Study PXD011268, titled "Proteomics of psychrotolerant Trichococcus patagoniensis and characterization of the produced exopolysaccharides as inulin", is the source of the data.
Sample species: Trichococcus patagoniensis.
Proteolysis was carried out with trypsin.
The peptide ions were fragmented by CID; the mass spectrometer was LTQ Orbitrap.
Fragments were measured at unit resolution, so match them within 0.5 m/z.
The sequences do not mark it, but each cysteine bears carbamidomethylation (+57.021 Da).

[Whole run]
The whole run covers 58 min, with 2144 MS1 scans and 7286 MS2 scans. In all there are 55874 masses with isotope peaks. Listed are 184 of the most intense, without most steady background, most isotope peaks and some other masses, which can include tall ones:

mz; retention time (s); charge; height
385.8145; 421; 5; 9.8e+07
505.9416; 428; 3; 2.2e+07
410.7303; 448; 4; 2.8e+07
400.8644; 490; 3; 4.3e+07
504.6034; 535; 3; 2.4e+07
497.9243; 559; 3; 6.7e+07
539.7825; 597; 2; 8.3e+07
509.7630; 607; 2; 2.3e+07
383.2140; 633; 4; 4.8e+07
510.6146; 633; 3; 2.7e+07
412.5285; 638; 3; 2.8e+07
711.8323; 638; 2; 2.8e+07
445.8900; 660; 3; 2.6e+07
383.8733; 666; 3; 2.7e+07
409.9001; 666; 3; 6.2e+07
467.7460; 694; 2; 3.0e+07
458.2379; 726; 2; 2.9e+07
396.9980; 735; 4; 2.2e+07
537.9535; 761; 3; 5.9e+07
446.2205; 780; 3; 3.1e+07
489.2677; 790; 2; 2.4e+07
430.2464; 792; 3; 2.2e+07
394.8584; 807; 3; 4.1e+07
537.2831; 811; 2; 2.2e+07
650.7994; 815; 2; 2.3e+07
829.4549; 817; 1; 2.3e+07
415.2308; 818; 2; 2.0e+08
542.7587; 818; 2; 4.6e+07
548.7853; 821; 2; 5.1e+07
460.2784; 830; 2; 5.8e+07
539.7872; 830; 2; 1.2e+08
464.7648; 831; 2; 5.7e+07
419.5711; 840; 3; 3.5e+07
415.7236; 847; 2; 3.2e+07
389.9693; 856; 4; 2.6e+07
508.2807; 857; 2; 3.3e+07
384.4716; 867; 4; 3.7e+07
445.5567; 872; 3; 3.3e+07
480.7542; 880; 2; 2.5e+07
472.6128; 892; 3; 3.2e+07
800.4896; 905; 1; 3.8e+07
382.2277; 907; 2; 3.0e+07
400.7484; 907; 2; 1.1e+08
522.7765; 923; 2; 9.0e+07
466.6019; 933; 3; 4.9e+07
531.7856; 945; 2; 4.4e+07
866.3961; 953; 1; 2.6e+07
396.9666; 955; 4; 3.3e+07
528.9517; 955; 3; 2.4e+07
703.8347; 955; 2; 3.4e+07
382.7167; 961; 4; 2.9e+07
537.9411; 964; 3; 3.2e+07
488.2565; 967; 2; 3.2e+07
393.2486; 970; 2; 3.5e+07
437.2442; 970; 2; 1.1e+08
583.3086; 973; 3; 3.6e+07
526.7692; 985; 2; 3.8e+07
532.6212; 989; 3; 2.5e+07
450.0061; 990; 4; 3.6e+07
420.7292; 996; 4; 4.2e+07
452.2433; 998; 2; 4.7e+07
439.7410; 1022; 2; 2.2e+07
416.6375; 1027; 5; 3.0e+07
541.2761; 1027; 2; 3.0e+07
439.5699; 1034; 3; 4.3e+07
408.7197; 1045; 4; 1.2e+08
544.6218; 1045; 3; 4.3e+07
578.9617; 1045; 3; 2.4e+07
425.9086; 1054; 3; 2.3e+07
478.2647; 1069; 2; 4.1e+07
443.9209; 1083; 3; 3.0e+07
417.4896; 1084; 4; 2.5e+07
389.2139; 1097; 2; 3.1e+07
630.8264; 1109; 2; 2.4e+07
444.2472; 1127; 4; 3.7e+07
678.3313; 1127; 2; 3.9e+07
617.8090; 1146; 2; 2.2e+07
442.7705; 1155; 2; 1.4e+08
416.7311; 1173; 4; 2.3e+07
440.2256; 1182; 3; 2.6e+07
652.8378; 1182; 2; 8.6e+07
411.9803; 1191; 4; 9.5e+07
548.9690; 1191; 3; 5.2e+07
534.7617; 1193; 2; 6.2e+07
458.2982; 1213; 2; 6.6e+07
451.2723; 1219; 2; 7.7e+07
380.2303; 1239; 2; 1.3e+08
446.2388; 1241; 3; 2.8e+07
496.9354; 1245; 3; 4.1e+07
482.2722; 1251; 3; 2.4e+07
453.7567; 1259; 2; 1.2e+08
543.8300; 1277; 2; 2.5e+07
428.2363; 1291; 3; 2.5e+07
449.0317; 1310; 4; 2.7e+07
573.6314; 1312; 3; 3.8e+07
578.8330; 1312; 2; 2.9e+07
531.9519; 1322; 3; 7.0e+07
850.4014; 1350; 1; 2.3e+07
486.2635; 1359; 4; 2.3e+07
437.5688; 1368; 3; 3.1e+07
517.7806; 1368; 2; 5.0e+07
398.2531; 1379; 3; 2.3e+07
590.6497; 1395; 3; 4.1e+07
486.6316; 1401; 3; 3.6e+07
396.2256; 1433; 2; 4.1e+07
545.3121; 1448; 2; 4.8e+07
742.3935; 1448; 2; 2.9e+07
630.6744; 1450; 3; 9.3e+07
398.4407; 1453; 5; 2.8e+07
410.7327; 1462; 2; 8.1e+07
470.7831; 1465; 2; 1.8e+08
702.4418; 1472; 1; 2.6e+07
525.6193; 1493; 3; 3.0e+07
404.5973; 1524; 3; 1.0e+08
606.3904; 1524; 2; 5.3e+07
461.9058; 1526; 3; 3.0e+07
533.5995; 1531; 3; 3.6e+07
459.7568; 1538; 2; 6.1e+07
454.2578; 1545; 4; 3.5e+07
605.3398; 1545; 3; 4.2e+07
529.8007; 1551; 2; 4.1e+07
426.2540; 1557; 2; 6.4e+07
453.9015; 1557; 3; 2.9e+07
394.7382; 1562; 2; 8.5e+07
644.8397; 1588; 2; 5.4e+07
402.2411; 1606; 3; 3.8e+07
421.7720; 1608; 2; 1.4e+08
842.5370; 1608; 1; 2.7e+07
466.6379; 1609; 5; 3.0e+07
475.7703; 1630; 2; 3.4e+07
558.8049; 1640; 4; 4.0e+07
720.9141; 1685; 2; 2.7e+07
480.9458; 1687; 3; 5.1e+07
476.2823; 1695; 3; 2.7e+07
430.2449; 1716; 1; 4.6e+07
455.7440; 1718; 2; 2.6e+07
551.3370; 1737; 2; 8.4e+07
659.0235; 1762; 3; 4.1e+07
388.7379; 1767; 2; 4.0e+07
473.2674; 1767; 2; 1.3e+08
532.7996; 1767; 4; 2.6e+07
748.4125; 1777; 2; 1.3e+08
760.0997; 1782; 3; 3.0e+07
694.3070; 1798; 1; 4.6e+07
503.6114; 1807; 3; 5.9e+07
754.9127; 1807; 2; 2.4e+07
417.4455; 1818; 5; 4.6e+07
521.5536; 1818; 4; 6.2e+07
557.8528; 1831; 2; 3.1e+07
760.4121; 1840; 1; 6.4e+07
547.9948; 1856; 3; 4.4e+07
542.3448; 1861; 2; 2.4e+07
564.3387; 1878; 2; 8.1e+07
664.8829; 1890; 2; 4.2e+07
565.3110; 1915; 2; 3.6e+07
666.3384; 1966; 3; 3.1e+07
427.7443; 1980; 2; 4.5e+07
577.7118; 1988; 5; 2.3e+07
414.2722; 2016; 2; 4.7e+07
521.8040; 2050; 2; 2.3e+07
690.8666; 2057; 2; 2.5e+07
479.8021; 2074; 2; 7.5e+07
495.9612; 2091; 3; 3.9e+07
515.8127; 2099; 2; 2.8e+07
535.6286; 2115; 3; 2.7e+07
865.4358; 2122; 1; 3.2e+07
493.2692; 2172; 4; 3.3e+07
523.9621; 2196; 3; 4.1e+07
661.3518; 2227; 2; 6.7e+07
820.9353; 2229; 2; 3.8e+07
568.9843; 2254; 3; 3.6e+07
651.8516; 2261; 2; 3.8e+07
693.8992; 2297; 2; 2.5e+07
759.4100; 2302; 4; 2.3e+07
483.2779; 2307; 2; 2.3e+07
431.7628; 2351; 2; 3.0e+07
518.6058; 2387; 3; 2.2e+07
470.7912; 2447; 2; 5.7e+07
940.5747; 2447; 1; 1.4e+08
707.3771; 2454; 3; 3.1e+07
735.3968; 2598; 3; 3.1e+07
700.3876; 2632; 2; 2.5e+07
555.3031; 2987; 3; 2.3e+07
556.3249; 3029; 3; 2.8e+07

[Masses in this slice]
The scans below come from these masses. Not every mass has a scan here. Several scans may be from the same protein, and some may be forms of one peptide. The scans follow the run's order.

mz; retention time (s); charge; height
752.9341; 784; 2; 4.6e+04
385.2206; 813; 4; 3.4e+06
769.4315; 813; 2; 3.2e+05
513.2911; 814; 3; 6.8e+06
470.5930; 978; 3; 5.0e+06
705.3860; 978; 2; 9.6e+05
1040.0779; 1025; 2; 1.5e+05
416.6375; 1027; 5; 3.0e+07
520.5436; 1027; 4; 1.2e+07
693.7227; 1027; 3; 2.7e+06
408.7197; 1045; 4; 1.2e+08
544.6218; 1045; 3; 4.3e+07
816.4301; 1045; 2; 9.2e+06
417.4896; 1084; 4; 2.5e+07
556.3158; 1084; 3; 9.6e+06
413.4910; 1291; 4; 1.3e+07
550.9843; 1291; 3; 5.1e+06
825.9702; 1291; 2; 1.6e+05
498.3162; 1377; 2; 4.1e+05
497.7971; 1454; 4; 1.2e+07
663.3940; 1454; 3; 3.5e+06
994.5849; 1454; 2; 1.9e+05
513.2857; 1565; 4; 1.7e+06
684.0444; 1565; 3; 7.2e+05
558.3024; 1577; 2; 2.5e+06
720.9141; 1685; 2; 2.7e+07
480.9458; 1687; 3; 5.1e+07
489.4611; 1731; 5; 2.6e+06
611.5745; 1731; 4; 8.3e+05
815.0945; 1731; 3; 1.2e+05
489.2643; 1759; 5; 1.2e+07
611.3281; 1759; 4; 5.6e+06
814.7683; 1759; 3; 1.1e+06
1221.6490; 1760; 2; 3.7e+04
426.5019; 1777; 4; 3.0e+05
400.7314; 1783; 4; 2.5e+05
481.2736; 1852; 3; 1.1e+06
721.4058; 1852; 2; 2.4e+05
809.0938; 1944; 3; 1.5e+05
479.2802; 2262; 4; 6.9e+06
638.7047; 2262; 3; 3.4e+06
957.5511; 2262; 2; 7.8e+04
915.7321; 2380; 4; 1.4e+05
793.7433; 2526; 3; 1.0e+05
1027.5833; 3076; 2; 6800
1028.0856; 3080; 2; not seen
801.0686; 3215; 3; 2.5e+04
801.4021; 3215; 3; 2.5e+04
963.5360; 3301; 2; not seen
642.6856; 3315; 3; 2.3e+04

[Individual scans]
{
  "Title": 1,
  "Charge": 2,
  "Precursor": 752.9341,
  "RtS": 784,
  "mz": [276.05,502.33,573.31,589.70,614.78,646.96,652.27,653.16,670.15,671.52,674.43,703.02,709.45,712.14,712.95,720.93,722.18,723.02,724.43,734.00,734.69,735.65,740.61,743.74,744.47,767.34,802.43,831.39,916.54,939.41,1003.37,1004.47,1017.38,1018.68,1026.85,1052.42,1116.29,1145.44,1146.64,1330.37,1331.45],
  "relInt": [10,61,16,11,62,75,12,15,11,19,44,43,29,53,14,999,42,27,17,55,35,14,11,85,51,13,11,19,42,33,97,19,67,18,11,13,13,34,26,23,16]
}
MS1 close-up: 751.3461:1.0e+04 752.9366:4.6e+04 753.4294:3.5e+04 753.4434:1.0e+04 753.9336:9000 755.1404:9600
ID: VIM(ox)KTNKGDITIR
Confidence in the match: 0.99
Fragment matches: y4+ 502.33, y11++ 646.96, y6+ 674.43, parent-H2O++ 743.74, y8+ 916.54, b9+ 1003.37, b9+ M+1 1004.47, y9+ 1017.38, y10+ 1145.44, y10+ M+1 1146.64, b12+ 1330.37, b12+ M+1 1331.45

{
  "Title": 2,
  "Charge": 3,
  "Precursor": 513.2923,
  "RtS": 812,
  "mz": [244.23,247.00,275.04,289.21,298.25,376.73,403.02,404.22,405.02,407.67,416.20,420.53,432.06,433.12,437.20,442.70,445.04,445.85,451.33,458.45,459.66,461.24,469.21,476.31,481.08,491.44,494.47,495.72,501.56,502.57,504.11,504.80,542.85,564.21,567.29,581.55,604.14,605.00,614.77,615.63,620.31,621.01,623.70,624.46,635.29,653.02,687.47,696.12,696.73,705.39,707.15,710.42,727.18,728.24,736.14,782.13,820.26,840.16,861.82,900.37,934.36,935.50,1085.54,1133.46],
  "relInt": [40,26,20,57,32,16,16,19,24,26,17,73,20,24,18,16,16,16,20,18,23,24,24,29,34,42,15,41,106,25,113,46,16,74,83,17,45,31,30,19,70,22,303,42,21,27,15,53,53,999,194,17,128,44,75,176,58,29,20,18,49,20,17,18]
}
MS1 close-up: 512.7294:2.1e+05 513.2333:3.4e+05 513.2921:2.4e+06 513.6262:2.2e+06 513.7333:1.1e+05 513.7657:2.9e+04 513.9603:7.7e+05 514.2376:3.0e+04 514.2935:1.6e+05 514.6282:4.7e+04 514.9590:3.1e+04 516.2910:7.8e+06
ID: KYIAKNLSEASVSK
Confidence in the match: 0.99
Fragment matches: b2-NH3+ 275.04, b3+ 405.02, b4+ 476.31, y11++ 567.29, b5+ 604.14, y6+ 620.31, y12++ 623.70, b12++ 653.02, y13++ 705.39, y7+ 707.15, y8+ 820.26, y9+ 934.36, y9+ M+1 935.50, y11+ 1133.46

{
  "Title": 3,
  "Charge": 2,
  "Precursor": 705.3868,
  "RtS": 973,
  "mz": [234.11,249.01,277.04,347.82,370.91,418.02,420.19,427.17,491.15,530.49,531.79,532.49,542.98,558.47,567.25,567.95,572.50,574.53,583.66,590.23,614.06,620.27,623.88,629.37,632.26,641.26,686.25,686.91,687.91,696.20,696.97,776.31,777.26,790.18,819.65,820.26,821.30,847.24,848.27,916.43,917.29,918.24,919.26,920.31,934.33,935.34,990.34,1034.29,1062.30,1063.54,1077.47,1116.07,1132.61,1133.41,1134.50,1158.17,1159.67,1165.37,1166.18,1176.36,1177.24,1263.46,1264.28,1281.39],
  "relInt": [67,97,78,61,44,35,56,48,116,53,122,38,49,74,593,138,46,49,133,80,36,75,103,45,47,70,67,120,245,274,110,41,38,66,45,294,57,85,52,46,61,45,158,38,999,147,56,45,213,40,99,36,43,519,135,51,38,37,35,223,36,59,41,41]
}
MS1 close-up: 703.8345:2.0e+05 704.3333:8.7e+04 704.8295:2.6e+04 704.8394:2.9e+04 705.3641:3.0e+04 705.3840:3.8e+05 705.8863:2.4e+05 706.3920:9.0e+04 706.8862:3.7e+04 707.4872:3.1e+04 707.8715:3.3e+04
Compared with scan 2, this peptide measures about 128.10 Da lighter. Recurring here: that scan's y6+, y8+, y9+, y11+, y11++ and y12++. Shifted by that mass: scan 2's b3+ to 277.04 (b2+ here).
ID: YIAKNLSEASVSK
Confidence in the match: 0.99
Fragment matches: y2+ 234.11, a2+ 249.01, b2+ 277.04, y4+ 420.19, y5+ 491.15, y10++ 531.79, y11++ 567.25, b5+ 590.23, y6+ 620.27, y12++ 623.88, b6-NH3+ 686.25, parent-H2O++ 696.20, b7+ 790.18, y8+ 820.26, y8+ M+1 821.30, y9-H2O+ 916.43, y9-NH3+ 917.29, y9-NH3+ M+1 918.24, b8+ 919.26, b8+ M+1 920.31, y9+ 934.33, y9+ M+1 935.34, b9+ 990.34, y10+ 1062.30, b10+ 1077.47, y11+ 1133.41, y11+ M+1 1134.50, b11+ 1176.36, b11+ M+1 1177.24, b12+ 1263.46, b12+ M+1 1264.28

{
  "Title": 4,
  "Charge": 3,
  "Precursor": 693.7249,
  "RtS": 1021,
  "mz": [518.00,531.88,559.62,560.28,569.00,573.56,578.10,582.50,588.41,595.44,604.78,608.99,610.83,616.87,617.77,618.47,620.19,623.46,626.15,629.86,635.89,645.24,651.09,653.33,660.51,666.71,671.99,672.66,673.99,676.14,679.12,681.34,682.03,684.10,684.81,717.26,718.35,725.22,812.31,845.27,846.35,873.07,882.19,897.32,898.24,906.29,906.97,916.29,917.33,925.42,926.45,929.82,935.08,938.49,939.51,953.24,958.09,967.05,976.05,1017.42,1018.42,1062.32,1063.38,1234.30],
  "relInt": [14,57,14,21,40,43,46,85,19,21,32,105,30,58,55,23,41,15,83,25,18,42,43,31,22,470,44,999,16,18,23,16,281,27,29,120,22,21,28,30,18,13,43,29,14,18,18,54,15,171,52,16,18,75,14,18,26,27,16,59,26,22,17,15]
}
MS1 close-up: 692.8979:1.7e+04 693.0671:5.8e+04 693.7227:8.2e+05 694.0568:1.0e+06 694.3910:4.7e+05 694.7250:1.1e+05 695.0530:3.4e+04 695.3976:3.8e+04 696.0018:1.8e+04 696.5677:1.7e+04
ID: AANRVNVSIHTAKPGM(ox)VIGK
Confidence in the match: 0.99
Fragment matches: b11++ or b17-H2O+++ 582.50, y6+ 620.19, b6+ 626.15, b13-H2O++ 672.66, b13++ 682.03, y7+ 717.26, y7+ M+1 718.35, b7+ 725.22, b8+ 812.31, y8+ 845.27, y8+ M+1 846.35, b9+ 925.42, b9+ M+1 926.45, b18++ 938.49, b19++ 967.05, y10+ 1017.42, y10+ M+1 1018.42

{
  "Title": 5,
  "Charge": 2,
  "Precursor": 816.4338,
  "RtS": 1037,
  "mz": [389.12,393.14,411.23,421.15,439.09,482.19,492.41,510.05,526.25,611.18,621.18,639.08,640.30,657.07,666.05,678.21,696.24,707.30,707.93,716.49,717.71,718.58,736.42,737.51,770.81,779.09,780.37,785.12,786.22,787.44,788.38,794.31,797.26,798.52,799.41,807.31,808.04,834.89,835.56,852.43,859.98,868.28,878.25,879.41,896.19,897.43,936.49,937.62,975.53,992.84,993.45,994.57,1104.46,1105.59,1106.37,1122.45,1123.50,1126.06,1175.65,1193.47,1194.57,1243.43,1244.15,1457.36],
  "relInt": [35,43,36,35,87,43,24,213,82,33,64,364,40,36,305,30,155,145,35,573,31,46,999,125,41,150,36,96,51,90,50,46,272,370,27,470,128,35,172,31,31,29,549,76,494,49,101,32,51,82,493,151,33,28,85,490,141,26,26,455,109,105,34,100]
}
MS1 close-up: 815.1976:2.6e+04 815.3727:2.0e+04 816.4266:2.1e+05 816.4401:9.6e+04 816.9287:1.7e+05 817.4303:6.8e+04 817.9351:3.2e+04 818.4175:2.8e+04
ID: AETHAEGTVPLHTLR
Confidence in the match: 0.99
Fragment matches: y3+ 389.12, a4+ 411.23, b4-H2O+ 421.15, b4+ 439.09, a5+ 482.19, b5+ 510.05, y4+ 526.25, a6+ 611.18, b6+ or y5+ 639.08, y12++ 666.05, b7-H2O+ 678.21, b7+ 696.24, y13-H2O++ 707.30, y13++ 716.49, y6+ 736.42, y6+ M+1 737.51, b8-H2O+ 779.09, b8+ 797.26, parent-H2O++ 807.31, y7+ 835.56, a9+ 868.28, b9-H2O+ 878.25, b9-H2O+ M+1 879.41, b9+ 896.19, y8+ 936.49, y8+ M+1 937.62, y9+ 993.45, y9+ M+1 994.57, y10-H2O+ 1104.46, y10-H2O+ M+1 1105.59, b11+ 1106.37, y10+ 1122.45, y10+ M+1 1123.50, y11+ 1193.47, y11+ M+1 1194.57, b12+ 1243.43, b14+ 1457.36

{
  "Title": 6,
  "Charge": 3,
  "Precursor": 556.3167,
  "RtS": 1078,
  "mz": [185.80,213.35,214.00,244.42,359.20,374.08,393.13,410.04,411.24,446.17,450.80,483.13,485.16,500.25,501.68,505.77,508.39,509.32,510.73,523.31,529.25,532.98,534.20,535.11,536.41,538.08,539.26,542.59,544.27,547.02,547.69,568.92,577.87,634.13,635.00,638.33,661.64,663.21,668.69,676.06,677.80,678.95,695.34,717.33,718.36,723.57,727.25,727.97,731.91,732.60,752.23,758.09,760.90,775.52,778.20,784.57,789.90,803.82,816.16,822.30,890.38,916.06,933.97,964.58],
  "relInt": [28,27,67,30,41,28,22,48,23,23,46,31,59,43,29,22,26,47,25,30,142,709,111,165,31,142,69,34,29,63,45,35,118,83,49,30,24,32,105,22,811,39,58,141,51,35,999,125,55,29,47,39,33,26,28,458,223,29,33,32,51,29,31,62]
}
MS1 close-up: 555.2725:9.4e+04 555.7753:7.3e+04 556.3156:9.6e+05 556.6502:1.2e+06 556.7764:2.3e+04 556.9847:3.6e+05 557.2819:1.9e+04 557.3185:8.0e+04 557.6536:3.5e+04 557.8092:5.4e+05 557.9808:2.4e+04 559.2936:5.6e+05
ID: VNVSIHTAKPGM(ox)VIGK
Confidence in the match: 0.99
Fragment matches: b2+ 214.00, y10++ 509.32, y11++ 577.87, y12++ 634.13, b13++ 676.06, y13++ 677.80, y7+ 717.33, y7+ M+1 718.36, y14++ 727.25, y15++ 784.57, b8+ 822.30

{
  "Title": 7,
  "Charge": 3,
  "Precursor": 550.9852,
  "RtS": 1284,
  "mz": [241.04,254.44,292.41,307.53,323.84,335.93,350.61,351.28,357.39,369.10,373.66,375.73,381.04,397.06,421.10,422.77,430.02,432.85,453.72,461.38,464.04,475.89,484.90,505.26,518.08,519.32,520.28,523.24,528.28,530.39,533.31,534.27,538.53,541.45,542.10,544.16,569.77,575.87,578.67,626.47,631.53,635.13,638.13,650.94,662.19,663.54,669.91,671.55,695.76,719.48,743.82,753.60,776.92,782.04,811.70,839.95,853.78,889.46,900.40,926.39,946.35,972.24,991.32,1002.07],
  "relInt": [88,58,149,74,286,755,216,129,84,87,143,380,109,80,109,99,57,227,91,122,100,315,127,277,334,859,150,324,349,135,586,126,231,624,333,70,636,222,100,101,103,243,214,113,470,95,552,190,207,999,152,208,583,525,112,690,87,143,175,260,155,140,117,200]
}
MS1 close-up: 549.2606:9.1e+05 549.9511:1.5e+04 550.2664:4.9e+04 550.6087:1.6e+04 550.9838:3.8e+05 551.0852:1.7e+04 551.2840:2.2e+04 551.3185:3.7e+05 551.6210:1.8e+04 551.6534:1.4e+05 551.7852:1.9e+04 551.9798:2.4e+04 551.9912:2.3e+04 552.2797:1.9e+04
Against scan 6, this peptide measures about 15.99 Da lighter. Shifted by that mass, divided by the ion's charge: that scan's y11++ to 569.77, y12++ to 626.47, y13++ to 669.91, y14++ to 719.48, y15++ to 776.92.
ID: VNVSIHTAKPGMVIGK
Confidence in the match: 0.99
Fragment matches: y7++ 351.28, b11+++ 369.10, b9++ 475.89, y15+++ 518.08, y5-NH3+ 530.39, y11++ 569.77, y12++ 626.47, y13++ 669.91, y14++ 719.48, y15++ 776.92, y9+ 900.40

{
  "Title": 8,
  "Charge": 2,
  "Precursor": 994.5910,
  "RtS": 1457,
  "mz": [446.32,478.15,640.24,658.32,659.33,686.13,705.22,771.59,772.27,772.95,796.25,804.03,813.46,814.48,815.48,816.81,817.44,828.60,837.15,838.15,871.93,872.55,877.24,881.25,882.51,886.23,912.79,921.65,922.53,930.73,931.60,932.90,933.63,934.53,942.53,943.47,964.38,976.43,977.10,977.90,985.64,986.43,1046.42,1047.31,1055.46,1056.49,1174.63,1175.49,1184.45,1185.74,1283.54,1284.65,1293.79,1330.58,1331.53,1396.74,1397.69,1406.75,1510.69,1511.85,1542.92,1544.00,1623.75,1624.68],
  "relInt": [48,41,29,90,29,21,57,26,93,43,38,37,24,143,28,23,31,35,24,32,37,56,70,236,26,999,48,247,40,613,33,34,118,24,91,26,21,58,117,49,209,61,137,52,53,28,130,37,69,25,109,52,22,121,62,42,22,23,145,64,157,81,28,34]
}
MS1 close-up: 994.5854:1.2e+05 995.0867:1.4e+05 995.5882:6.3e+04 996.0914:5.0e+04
ID: KVHINIVEIKRPDLDAK
Confidence in the match: 0.99
Fragment matches: y4+ 446.32, b4+ 478.15, y6-H2O+ 640.24, y6+ 658.32, y6+ M+1 659.33, b6+ 705.22, b13++ 772.27, y7-H2O+ 796.25, y7+ 814.48, y7+ M+1 815.48, y15++ 881.25, b15++ 886.23, b16++ or y16-H2O++ 921.65, y16++ 930.73, b8+ 933.63, b8+ M+1 934.53, y8+ 942.53, y8+ M+1 943.47, parent-H2O++ 985.64, b9+ 1046.42, b9+ M+1 1047.31, y9+ 1055.46, y9+ M+1 1056.49, b10+ 1174.63, b10+ M+1 1175.49, y10+ 1184.45, y11+ 1283.54, y11+ M+1 1284.65, b11+ 1330.58, b11+ M+1 1331.53, y12+ 1396.74, y12+ M+1 1397.69, y13+ 1510.69, y13+ M+1 1511.85, b13+ 1542.92, b13+ M+1 1544.00, y14+ 1623.75, y14+ M+1 1624.68

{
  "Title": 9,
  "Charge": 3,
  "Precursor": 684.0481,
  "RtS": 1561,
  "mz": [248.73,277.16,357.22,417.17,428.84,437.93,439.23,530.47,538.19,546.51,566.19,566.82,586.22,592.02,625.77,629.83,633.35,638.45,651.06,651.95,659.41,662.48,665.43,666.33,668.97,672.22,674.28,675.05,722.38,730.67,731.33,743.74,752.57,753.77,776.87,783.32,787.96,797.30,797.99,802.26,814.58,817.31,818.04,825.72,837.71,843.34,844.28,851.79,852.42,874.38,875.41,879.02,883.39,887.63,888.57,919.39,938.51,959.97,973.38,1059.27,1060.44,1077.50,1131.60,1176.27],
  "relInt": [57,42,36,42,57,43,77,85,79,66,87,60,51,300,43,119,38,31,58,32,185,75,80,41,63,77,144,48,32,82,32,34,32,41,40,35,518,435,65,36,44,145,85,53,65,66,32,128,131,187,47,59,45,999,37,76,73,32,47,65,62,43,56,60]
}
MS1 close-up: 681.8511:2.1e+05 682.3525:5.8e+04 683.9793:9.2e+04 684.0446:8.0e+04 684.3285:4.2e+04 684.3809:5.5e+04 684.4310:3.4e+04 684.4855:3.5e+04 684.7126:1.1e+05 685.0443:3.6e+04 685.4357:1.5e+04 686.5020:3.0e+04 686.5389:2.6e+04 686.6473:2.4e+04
Relative to scan 3, the neutral mass is about 640.36 Da heavier. The peaks in common include that scan's b2+, b8+ and b10+. Shifted by that mass, divided by the ion's charge: scan 3's y5+ to 1131.60 (y10+ here), y10++ to 852.42 (y15++ here), y11++ to 887.63 (y16++ here).
ID: YIAKNLSEASVSKIEIER
Confidence in the match: 0.99
Fragment matches: b2+ 277.16, y3+ 417.17, b10-H2O++ 530.47, y10++ 566.19, y16+++ 592.02, y17+++ 629.83, y5+ 659.41, y12++ 674.28, y13++ 730.67, y14++ 787.96, b15++ 817.31, y15++ 852.42, y7+ or b16++ 874.38, y16++ 887.63, b8+ 919.39, b17++ 938.51, b10+ 1077.50, y10+ 1131.60

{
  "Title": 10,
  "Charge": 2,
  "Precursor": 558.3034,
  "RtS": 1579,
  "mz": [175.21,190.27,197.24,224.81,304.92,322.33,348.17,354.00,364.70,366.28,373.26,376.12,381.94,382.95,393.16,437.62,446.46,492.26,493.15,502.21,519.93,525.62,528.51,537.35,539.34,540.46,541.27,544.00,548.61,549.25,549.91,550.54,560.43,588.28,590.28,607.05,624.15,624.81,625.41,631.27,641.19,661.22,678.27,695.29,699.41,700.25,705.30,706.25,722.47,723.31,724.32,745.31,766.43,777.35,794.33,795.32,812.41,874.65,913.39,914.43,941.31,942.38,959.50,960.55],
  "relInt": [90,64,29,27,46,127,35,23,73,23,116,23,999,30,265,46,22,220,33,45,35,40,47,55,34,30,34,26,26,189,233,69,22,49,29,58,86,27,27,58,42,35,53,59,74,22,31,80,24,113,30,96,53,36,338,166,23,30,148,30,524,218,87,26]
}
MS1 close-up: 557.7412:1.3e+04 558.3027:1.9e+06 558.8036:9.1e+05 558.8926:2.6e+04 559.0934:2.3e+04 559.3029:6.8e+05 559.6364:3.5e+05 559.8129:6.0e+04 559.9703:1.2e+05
ID: (pyro)-QLENRVAFR
Confidence in the match: 0.99
Fragment matches: y1+ 175.21, y2+ 322.33, b3+ 354.00, y3-NH3+ 376.12, y6++ 381.94, y3+ 393.16, y4+ 492.26, y4+ M+1 493.15, parent-H2O++ 549.25, b5+ 624.15, y5-NH3+ 631.27, b6-H2O+ 705.30, b6-NH3+ 706.25, b6+ 723.31, b6+ M+1 724.32, y6-NH3+ 745.31, b7-NH3+ 777.35, b7+ 794.33, b7+ M+1 795.32, a8+ 913.39, b8+ 941.31, b8+ M+1 942.38

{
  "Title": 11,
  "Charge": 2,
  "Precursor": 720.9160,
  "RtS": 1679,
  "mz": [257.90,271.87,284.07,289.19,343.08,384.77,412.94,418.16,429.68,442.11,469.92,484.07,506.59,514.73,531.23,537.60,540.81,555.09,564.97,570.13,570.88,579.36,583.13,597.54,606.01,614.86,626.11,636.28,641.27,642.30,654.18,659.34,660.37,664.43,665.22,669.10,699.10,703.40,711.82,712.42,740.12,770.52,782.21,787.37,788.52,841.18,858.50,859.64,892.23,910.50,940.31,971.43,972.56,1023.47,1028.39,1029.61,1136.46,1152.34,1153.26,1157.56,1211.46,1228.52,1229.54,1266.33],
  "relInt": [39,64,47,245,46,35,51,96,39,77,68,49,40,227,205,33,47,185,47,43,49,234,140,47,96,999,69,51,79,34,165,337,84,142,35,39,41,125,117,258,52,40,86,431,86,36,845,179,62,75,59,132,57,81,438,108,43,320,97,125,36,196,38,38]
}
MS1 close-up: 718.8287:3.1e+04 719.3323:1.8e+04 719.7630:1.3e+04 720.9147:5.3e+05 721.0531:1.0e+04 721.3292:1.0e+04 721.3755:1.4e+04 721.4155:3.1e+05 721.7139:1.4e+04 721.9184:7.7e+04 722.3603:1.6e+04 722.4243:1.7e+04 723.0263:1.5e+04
ID: LVAEGIAKQLENR
Confidence in the match: 0.99
Fragment matches: b3+ 284.07, y2+ 289.19, y3+ 418.16, y7++ 429.68, a5+ 442.11, y9++ 514.73, y4+ 531.23, y10++ 579.36, b6+ 583.13, y11-H2O++ 606.01, y11++ 614.86, b7-H2O+ 636.28, y5-H2O+ 641.27, b7+ 654.18, y5+ 659.34, y5+ M+1 660.37, y12++ 664.43, parent-H2O++ 711.82, b8+ 782.21, y6+ 787.37, y6+ M+1 788.52, y7+ 858.50, y7+ M+1 859.64, b9+ 910.50, y8+ 971.43, y8+ M+1 972.56, b10+ 1023.47, y9+ 1028.39, b11+ 1152.34, b11+ M+1 1153.26, y10+ 1157.56, y11+ 1228.52, y11+ M+1 1229.54

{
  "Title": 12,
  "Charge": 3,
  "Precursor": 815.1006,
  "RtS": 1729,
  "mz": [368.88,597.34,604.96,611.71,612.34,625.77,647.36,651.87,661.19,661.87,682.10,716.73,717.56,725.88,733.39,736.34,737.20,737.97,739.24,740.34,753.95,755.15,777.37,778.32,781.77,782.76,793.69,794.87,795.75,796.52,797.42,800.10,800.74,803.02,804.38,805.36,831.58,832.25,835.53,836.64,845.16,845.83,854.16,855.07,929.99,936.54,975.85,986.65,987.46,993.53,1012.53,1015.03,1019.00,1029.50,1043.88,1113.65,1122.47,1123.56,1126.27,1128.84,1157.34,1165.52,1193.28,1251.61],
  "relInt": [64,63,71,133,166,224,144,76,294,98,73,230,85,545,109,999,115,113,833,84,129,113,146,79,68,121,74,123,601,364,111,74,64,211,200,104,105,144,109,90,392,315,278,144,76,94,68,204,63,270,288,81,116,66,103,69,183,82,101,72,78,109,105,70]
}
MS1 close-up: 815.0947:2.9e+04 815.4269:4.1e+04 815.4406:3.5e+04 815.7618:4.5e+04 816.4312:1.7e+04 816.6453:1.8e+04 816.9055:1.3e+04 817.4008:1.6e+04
Against scan 5, the neutral mass is about 811.43 Da heavier. Shared peaks include that scan's y6+, y7+, y8+, y9+ and y10+.
ID: LN(deam)GADIARAETHAEGTVPLHTLR
Confidence in the match: 0.95
Fragment matches: y6++ 368.88, y11++ 597.34, b12++ 625.77, b13++ 661.19, y13++ or b14-H2O++ 716.73, b14++ 725.88, y6+ 736.34, y6+ M+1 737.20, y21+++ 739.24, b16-H2O++ 795.75, y7+ 835.53, b17-H2O++ or b17-NH3++ 845.83, y17++ 929.99, y8+ 936.54, y18++ 986.65, y9+ 993.53, b10+ 1012.53, b20-H2O++ 1019.00, y19++ 1043.88, b11+ 1113.65, y10+ 1122.47, y10+ M+1 1123.56, y22++ 1165.52

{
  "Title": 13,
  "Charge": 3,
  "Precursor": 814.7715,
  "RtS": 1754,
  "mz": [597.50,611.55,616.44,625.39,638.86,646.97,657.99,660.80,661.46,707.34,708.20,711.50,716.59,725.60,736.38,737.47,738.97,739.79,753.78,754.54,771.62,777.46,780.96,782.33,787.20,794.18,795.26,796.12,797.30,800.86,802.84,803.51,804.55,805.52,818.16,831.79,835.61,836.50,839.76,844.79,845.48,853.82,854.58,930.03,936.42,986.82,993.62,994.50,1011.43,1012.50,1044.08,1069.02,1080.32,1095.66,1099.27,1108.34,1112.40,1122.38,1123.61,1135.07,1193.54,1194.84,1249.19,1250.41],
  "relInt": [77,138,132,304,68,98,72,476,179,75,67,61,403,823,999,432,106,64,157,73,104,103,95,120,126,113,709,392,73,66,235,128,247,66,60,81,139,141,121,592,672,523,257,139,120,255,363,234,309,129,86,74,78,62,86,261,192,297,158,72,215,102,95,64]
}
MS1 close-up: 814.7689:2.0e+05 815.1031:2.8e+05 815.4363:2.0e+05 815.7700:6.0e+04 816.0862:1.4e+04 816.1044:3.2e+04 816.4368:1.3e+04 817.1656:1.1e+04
Against scan 12, the neutral mass is about 0.99 Da lighter. Recurring here: scan 12's y7+, y8+, y9+, y10+, y11++, y17++, y18++ and y19++.
ID: LNGADIARAETHAEGTVPLHTLR
Confidence in the match: 0.99
Fragment matches: y11++ 597.50, b12-H2O++ 616.44, b12++ 625.39, b13++ 660.80, y13-H2O++ 707.34, y13++ 716.59, b14++ 725.60, y6+ 736.38, y6+ M+1 737.47, b15++ 753.78, y14++ 780.96, b16-H2O++ 795.26, b16++ 804.55, y7+ 835.61, b17-H2O++ 844.79, b17++ 853.82, y17++ 930.03, y8+ 936.42, y18++ 986.82, y9+ 993.62, y9+ M+1 994.50, b10+ 1011.43, b10+ M+1 1012.50, y19++ 1044.08, b21-H2O++ 1069.02, y21++ 1108.34, b11+ 1112.40, y10+ 1122.38, y11+ 1193.54

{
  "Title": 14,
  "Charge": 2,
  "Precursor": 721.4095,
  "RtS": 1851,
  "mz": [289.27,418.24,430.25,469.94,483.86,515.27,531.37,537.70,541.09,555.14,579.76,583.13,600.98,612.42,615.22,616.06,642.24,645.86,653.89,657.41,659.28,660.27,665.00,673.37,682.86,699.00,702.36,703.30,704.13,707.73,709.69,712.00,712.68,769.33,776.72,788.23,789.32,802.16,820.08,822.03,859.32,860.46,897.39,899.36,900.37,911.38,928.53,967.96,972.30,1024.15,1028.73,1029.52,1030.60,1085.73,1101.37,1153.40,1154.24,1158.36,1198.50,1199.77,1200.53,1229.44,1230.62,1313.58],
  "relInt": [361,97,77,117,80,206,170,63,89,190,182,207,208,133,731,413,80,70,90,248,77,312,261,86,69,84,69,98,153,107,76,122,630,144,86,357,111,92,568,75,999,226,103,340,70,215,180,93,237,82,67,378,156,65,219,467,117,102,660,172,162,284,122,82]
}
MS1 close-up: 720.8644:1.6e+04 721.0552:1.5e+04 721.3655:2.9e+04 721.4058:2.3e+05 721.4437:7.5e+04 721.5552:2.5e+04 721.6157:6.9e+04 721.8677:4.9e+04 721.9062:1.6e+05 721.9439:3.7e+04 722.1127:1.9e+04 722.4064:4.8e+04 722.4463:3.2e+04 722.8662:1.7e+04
Relative to scan 11, this peptide measures about 0.99 Da heavier. Shared peaks include scan 11's b6+, y2+, y3+, y4+, y10++ and y11++.
ID: LVAEGIAKQ(deam)LENR
Confidence in the match: 0.99
Fragment matches: y2+ 289.27, y3+ 418.24, y7++ 430.25, b5+ 469.94, y9++ 515.27, y4+ 531.37, y10++ 579.76, b6+ 583.13, y11++ 615.22, y5-H2O+ 642.24, y5+ 660.27, y12++ 665.00, parent-H2O++ 712.68, y6+ 788.23, y6+ M+1 789.32, y7+ 859.32, y7+ M+1 860.46, b9+ 911.38, y8+ 972.30, y9+ 1029.52, y9+ M+1 1030.60, b11+ 1153.40, b11+ M+1 1154.24, y10+ 1158.36, y11+ 1229.44, y11+ M+1 1230.62

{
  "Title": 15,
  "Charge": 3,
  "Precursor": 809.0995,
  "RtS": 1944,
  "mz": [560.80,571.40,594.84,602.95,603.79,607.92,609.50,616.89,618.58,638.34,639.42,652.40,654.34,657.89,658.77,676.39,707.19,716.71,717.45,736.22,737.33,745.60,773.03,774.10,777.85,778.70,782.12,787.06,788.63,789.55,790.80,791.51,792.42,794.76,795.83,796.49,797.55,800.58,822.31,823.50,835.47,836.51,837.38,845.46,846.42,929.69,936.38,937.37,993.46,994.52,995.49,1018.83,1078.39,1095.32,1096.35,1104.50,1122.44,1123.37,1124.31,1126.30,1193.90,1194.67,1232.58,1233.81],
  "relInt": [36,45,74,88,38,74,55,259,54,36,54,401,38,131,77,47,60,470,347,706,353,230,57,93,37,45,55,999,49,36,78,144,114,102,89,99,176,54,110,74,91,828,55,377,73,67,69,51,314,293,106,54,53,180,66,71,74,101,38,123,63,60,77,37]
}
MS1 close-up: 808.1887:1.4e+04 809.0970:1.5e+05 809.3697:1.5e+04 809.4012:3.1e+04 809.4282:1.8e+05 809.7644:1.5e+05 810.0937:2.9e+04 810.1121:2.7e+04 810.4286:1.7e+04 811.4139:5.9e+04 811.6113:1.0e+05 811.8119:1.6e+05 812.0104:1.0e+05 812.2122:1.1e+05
Compared with scan 13, the neutral mass is about 17.02 Da lighter. The peaks in common include scan 13's y6+, y7+, y8+, y9+ and y10+. Moved by the same mass, divided by the ion's charge: that scan's b11+ to 1095.32, b12++ to 616.89, b13++ to 652.40, b15++ to 745.60, b17++ to 845.46.
ID: LN(-nh3)GADIARAETHAEGTVPLHTLR
Confidence in the match: 0.65
Fragment matches: b12++ 616.89, b7+ 638.34, y5+ 639.42, b13++ 652.40, b14++ or y13++ 716.71, y6+ 736.22, y6+ M+1 737.33, b15++ 745.60, b16-H2O++ 787.06, y7+ 835.47, b17-H2O++ 836.51, b17++ 845.46, y8+ 936.38, y8+ M+1 937.37, y9+ 993.46, b11+ 1095.32, b11+ M+1 1096.35, y10-H2O+ 1104.50, y10+ 1122.44, b22++ 1126.30, b12+ 1232.58

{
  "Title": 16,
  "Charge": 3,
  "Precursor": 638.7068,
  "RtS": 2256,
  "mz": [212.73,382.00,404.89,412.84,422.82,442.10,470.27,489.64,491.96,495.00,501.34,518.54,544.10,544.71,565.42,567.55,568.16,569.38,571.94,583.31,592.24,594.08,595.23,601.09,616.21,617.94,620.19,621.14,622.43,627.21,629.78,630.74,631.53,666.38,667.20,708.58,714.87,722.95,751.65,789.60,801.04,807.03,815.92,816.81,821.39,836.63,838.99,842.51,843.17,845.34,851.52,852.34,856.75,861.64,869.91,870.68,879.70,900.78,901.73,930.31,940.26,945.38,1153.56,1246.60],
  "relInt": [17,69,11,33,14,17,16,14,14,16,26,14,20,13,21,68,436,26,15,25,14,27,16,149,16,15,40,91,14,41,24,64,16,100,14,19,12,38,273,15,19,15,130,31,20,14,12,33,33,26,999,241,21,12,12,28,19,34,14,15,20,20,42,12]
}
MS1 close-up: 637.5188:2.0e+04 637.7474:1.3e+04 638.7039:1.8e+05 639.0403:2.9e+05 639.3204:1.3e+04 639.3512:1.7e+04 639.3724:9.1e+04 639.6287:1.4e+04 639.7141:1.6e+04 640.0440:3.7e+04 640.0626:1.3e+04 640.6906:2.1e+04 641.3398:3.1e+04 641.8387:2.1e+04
Compared with scan 11, this peptide measures about 473.28 Da heavier. Recurring here: that scan's b6+. Shifted by that mass, divided by the ion's charge: scan 11's y7++ to 666.38 (y11++ here), y9++ to 751.65 (y13++ here), y10++ to 815.92 (y14++ here), y11++ to 851.52 (y15++ here).
ID: LVAEGIAKQLENRVAFR
Confidence in the match: 0.99
Fragment matches: y6++ 382.00, b6-H2O+ 565.42, y15+++ or b11-H2O++ 568.16, b6+ 583.31, y16+++ 601.09, y10++ 630.74, y11++ 666.38, y12++ 722.95, y13++ 751.65, y14++ 815.92, y15-H2O++ 842.51, y15++ 851.52, b16++ 870.68

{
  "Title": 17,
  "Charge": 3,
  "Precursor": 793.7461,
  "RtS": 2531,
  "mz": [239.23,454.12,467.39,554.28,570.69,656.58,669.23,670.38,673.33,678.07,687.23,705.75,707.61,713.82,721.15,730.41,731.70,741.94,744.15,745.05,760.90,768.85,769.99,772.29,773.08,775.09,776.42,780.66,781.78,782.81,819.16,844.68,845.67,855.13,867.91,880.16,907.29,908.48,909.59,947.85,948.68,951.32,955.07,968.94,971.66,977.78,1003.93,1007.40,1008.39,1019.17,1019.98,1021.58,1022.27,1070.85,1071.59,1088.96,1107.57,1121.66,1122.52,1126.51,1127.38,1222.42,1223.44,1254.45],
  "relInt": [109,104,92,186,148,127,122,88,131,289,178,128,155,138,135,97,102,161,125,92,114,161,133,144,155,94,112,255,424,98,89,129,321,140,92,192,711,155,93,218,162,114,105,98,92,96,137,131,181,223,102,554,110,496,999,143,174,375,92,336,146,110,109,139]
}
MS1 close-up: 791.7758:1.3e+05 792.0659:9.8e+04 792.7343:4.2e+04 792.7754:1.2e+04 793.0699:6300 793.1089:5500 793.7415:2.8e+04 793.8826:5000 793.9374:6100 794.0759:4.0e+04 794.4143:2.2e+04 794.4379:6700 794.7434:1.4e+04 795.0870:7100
ID: HTVFGQVEAGMDTVYAIEGVKK
Confidence in the match: 0.99
Fragment matches: b2+ 239.23, y6+ 673.33, b13++ 687.23, y13++ 705.75, y8+ 907.29, y8+ M+1 908.48, y18++ 947.85, b19++ 1003.93, b10-H2O+ 1008.39, y19++ 1021.58, y20++ 1070.85, y10+ 1107.57, y21++ 1121.66

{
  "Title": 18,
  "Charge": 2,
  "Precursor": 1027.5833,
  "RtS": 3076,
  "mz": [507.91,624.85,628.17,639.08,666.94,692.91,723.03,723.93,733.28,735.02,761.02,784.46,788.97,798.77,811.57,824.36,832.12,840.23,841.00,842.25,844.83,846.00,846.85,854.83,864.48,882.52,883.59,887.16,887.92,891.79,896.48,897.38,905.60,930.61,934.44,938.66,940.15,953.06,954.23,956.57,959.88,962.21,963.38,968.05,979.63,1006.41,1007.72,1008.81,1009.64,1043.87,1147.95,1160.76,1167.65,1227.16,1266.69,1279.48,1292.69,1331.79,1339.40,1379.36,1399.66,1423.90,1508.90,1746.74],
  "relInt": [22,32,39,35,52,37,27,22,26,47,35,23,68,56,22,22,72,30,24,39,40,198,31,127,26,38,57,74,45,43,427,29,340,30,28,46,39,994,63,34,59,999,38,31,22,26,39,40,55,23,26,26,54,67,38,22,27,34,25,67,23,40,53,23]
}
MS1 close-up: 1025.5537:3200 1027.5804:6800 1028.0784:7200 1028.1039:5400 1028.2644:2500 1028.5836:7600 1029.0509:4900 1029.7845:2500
ID: KGAQDKPVEDVVIESITIL
Confidence in the match: 0.99
Fragment matches: b8+ 824.36, b16-H2O++ 846.00, b16++ 854.83, b17-H2O++ 896.48, b17++ 905.60, b18-H2O++ 953.06, b18++ 962.21, b11+ 1167.65, b12+ 1266.69, b14+ 1508.90

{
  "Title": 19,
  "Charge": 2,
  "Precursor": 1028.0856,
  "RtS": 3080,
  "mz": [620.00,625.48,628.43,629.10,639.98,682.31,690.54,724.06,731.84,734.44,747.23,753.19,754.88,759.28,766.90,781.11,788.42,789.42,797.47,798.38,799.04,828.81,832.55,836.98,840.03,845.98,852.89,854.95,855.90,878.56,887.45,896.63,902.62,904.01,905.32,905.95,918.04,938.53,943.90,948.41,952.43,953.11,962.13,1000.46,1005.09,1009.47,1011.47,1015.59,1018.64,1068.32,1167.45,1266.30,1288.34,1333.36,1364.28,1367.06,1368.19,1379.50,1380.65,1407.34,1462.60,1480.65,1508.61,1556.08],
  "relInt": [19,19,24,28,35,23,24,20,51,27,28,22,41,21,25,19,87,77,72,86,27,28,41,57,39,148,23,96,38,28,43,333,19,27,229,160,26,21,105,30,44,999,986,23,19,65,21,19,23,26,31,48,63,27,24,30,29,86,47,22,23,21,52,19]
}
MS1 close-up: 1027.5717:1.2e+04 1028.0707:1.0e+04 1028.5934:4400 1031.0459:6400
ID: KGAQDKPVEDVVIESITIL picked at isotope +1
Confidence in the match: 0.99
Fragment matches: y7+ 788.42, b15++ 798.38, b16-H2O++ 845.98, b16++ 854.95, y8+ 887.45, b17++ 905.32, b9+ or b18-H2O++ 953.11, b18++ 962.13, b10+ 1068.32, b11+ 1167.45, b13+ 1379.50, b13+ M+1 1380.65, a14+ 1480.65, b14+ 1508.61

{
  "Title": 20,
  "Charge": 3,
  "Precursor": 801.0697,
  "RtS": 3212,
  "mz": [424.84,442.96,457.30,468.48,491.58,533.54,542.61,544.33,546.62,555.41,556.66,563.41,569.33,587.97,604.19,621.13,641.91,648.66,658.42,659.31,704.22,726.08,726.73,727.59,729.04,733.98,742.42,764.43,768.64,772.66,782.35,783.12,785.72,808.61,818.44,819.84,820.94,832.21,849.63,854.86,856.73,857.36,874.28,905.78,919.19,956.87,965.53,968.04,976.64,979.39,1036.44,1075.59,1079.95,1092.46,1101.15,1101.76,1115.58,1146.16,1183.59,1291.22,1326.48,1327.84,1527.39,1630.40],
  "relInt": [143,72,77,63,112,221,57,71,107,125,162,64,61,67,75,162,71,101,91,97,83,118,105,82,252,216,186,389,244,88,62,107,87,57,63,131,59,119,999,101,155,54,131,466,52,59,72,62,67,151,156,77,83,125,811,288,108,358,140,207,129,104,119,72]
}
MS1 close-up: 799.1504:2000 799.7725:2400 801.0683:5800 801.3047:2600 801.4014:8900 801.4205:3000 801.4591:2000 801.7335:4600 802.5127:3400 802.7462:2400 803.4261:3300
ID: TVENFLGLAESGYYDGIIFHR
Confidence in the match: 0.99
Fragment matches: y10++ 621.13, b6+ 704.22, y12++ 729.04, y6+ 742.42, y13++ 764.43, b14++ 772.66, y15++ 849.63, b8+ 874.28, y16++ 905.78, y17++ 979.39, y18++ or b19-H2O++ 1036.44, y19++ 1101.15, y9+ 1183.59, y11+ 1327.84

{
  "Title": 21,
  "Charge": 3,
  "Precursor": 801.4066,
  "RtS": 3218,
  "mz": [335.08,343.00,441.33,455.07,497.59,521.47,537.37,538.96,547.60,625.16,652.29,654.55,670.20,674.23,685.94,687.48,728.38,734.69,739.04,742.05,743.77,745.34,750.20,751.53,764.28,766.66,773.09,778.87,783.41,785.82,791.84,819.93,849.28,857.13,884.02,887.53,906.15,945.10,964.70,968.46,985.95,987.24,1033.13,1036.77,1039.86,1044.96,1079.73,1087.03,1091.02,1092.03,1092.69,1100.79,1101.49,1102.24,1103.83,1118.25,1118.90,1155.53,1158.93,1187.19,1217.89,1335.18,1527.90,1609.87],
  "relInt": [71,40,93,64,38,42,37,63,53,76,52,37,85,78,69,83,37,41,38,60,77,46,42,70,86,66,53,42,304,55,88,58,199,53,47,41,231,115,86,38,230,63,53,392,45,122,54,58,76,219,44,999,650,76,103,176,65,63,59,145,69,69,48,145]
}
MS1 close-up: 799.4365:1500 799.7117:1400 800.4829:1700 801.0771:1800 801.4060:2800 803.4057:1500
ID: TVENFLGLAESGYYDGIIFHR picked at isotope +1
Confidence in the match: 0.80
Not ruled out: TVEN(deam)FLGLAESGYYDGIIFHR (prob. 0.10)
Fragment matches, taking the likeliest candidate: y3-H2O+ 441.33, b6-NH3+ 687.48, y13++ or b14-H2O++ 764.28, b14++ 773.09, y15++ 849.28, y16++ 906.15, y18++ 1036.77, y19-H2O++ 1092.03, y19++ 1100.79, y13+ 1527.90

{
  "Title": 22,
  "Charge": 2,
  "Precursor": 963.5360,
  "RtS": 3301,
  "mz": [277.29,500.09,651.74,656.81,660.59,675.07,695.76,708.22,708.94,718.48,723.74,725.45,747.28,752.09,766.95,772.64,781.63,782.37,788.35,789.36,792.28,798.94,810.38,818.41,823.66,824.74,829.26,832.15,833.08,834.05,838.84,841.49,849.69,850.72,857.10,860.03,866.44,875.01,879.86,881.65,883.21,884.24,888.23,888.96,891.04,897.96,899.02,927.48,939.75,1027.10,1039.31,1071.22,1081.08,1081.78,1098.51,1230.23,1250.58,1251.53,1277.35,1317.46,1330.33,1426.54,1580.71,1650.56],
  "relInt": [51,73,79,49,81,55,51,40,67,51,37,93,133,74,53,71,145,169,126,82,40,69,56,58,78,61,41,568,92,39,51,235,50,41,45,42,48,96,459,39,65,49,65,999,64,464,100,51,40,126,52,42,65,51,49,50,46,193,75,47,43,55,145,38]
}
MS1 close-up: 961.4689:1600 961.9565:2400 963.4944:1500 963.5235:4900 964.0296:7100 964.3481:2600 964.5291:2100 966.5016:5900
Compared with scan 18, this peptide measures about 128.09 Da lighter. Shifted by that mass, divided by the ion's charge: scan 18's b11+ to 1039.31 (b10+ here), b17++ to 841.49 (b16++ here), b18++ to 897.96 (b17++ here).
ID: GAQDKPVEDVVIESITIL
Confidence in the match: 0.99
Fragment matches: b5+ 500.09, b14-H2O++ 725.45, y7+ 788.35, y7+ M+1 789.36, b16++ 841.49, b17-H2O++ 888.96, b17++ 897.96, b10+ 1039.31, b12+ 1251.53, b15+ 1580.71

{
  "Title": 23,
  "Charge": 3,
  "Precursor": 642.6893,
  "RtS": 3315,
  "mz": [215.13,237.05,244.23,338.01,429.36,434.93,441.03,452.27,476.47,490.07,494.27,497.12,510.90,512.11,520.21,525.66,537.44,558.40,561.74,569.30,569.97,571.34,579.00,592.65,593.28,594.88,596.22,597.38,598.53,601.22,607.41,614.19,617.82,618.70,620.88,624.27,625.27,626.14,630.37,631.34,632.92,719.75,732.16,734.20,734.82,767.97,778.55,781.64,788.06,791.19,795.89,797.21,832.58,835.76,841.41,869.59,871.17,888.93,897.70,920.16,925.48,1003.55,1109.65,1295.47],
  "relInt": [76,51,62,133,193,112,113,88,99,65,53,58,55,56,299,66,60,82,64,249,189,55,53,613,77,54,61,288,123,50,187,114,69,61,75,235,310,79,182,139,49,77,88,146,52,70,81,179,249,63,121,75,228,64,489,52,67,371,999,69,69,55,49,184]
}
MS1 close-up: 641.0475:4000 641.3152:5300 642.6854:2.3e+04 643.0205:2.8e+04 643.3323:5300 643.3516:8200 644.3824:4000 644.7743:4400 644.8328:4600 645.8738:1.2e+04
Compared with scan 18, this peptide measures about 128.11 Da lighter. Moved by the same mass, divided by the ion's charge: scan 18's b16++ to 791.19 (b15++ here), b17++ to 841.41 (b16++ here), b18++ to 897.70 (b17++ here).
ID: GAQDKPVEDVVIESITIL
Confidence in the match: 0.99
Fragment matches: b10++ 520.21, a6+ 569.30, b11++ 569.97, b6+ 597.38, b6+ M+1 598.53, b14++ 734.20, b15++ 791.19, b16-H2O++ 832.58, y15++ 835.76, b16++ 841.41, y8-H2O+ 869.59, b17-H2O++ 888.93, b17++ 897.70

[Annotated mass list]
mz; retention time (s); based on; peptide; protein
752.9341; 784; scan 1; VIM(ox)KTNKGDITIR; Peptidyl-prolyl cis-trans isomerase (A0A2T5IJ42)
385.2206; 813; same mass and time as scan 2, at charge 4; KYIAKNLSEASVSK; rpsC
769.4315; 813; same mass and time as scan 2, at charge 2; KYIAKNLSEASVSK; rpsC
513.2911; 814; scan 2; KYIAKNLSEASVSK; rpsC
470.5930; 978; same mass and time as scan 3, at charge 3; YIAKNLSEASVSK; rpsC
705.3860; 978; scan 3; YIAKNLSEASVSK; rpsC
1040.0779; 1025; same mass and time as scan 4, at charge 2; AANRVNVSIHTAKPGM(ox)VIGK; rpsC
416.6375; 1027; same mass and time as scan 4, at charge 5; AANRVNVSIHTAKPGM(ox)VIGK; rpsC
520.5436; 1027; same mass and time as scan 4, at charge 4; AANRVNVSIHTAKPGM(ox)VIGK; rpsC
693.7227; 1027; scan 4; AANRVNVSIHTAKPGM(ox)VIGK; rpsC
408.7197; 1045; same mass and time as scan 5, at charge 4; AETHAEGTVPLHTLR; rpsC
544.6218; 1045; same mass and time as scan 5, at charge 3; AETHAEGTVPLHTLR; rpsC
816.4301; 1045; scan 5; AETHAEGTVPLHTLR; rpsC
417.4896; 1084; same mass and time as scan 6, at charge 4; VNVSIHTAKPGM(ox)VIGK; rpsC
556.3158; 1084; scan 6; VNVSIHTAKPGM(ox)VIGK; rpsC
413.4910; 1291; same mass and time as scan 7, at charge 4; VNVSIHTAKPGMVIGK; rpsC
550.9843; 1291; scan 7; VNVSIHTAKPGMVIGK; rpsC
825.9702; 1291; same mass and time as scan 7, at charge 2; VNVSIHTAKPGMVIGK; rpsC
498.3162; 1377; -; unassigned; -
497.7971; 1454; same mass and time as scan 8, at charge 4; KVHINIVEIKRPDLDAK; rpsC
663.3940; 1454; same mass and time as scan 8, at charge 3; KVHINIVEIKRPDLDAK; rpsC
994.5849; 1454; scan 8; KVHINIVEIKRPDLDAK; rpsC
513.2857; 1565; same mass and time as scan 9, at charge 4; YIAKNLSEASVSKIEIER; rpsC
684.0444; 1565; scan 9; YIAKNLSEASVSKIEIER; rpsC
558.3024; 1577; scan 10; (pyro)-QLENRVAFR; rpsC
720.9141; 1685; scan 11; LVAEGIAKQLENR; rpsC
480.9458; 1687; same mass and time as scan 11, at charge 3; LVAEGIAKQLENR; rpsC
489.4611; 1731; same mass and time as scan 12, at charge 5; LN(deam)GADIARAETHAEGTVPLHTLR; rpsC
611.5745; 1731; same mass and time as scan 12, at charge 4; LN(deam)GADIARAETHAEGTVPLHTLR; rpsC
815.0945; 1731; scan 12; LN(deam)GADIARAETHAEGTVPLHTLR; rpsC
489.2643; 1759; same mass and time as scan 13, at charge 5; LNGADIARAETHAEGTVPLHTLR; rpsC
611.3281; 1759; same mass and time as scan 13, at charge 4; LNGADIARAETHAEGTVPLHTLR; rpsC
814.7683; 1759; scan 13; LNGADIARAETHAEGTVPLHTLR; rpsC
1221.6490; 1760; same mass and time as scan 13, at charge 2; LNGADIARAETHAEGTVPLHTLR; rpsC
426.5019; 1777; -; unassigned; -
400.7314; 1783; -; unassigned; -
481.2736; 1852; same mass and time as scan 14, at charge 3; LVAEGIAKQ(deam)LENR; rpsC
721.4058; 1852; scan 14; LVAEGIAKQ(deam)LENR; rpsC
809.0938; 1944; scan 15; LN(-nh3)GADIARAETHAEGTVPLHTLR (uncertain); rpsC, if the peptide is right
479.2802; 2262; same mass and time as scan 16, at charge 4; LVAEGIAKQLENRVAFR; rpsC
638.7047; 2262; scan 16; LVAEGIAKQLENRVAFR; rpsC
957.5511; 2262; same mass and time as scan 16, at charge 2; LVAEGIAKQLENRVAFR; rpsC
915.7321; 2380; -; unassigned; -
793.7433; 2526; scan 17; HTVFGQVEAGMDTVYAIEGVKK; Peptidyl-prolyl cis-trans isomerase (A0A2T5IJ42)
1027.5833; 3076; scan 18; KGAQDKPVEDVVIESITIL; Peptidyl-prolyl cis-trans isomerase (A0A2T5IJ42)
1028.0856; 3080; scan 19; KGAQDKPVEDVVIESITIL picked at isotope +1; Peptidyl-prolyl cis-trans isomerase (A0A2T5IJ42)
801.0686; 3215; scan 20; TVENFLGLAESGYYDGIIFHR; Peptidyl-prolyl cis-trans isomerase (A0A2T5IJ42)
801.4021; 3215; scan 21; TVENFLGLAESGYYDGIIFHR picked at isotope +1 (uncertain); Peptidyl-prolyl cis-trans isomerase (A0A2T5IJ42)
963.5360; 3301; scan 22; GAQDKPVEDVVIESITIL; Peptidyl-prolyl cis-trans isomerase (A0A2T5IJ42)
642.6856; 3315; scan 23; GAQDKPVEDVVIESITIL; Peptidyl-prolyl cis-trans isomerase (A0A2T5IJ42)

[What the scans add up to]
- Scans 1, 17, 18, 19, 20, 21, 22 and 23: 5 peptides of Peptidyl-prolyl cis-trans isomerase (C8U37_112116, A0A2T5IJ42). These scans cover residues 16-28, 37-57 and 155-194 of its 194 residues.
- Scans 2, 3, 4, 5, 6, 7, 8, 9, 10, 11, 12, 13, 14 and 16: 11 peptides of Small ribosomal subunit protein uS3 (rpsC, A0A2T5IP89). These scans cover residues 40-78, 97-130 and 156-178 of its 218 residues. Scan 15 may belong here too.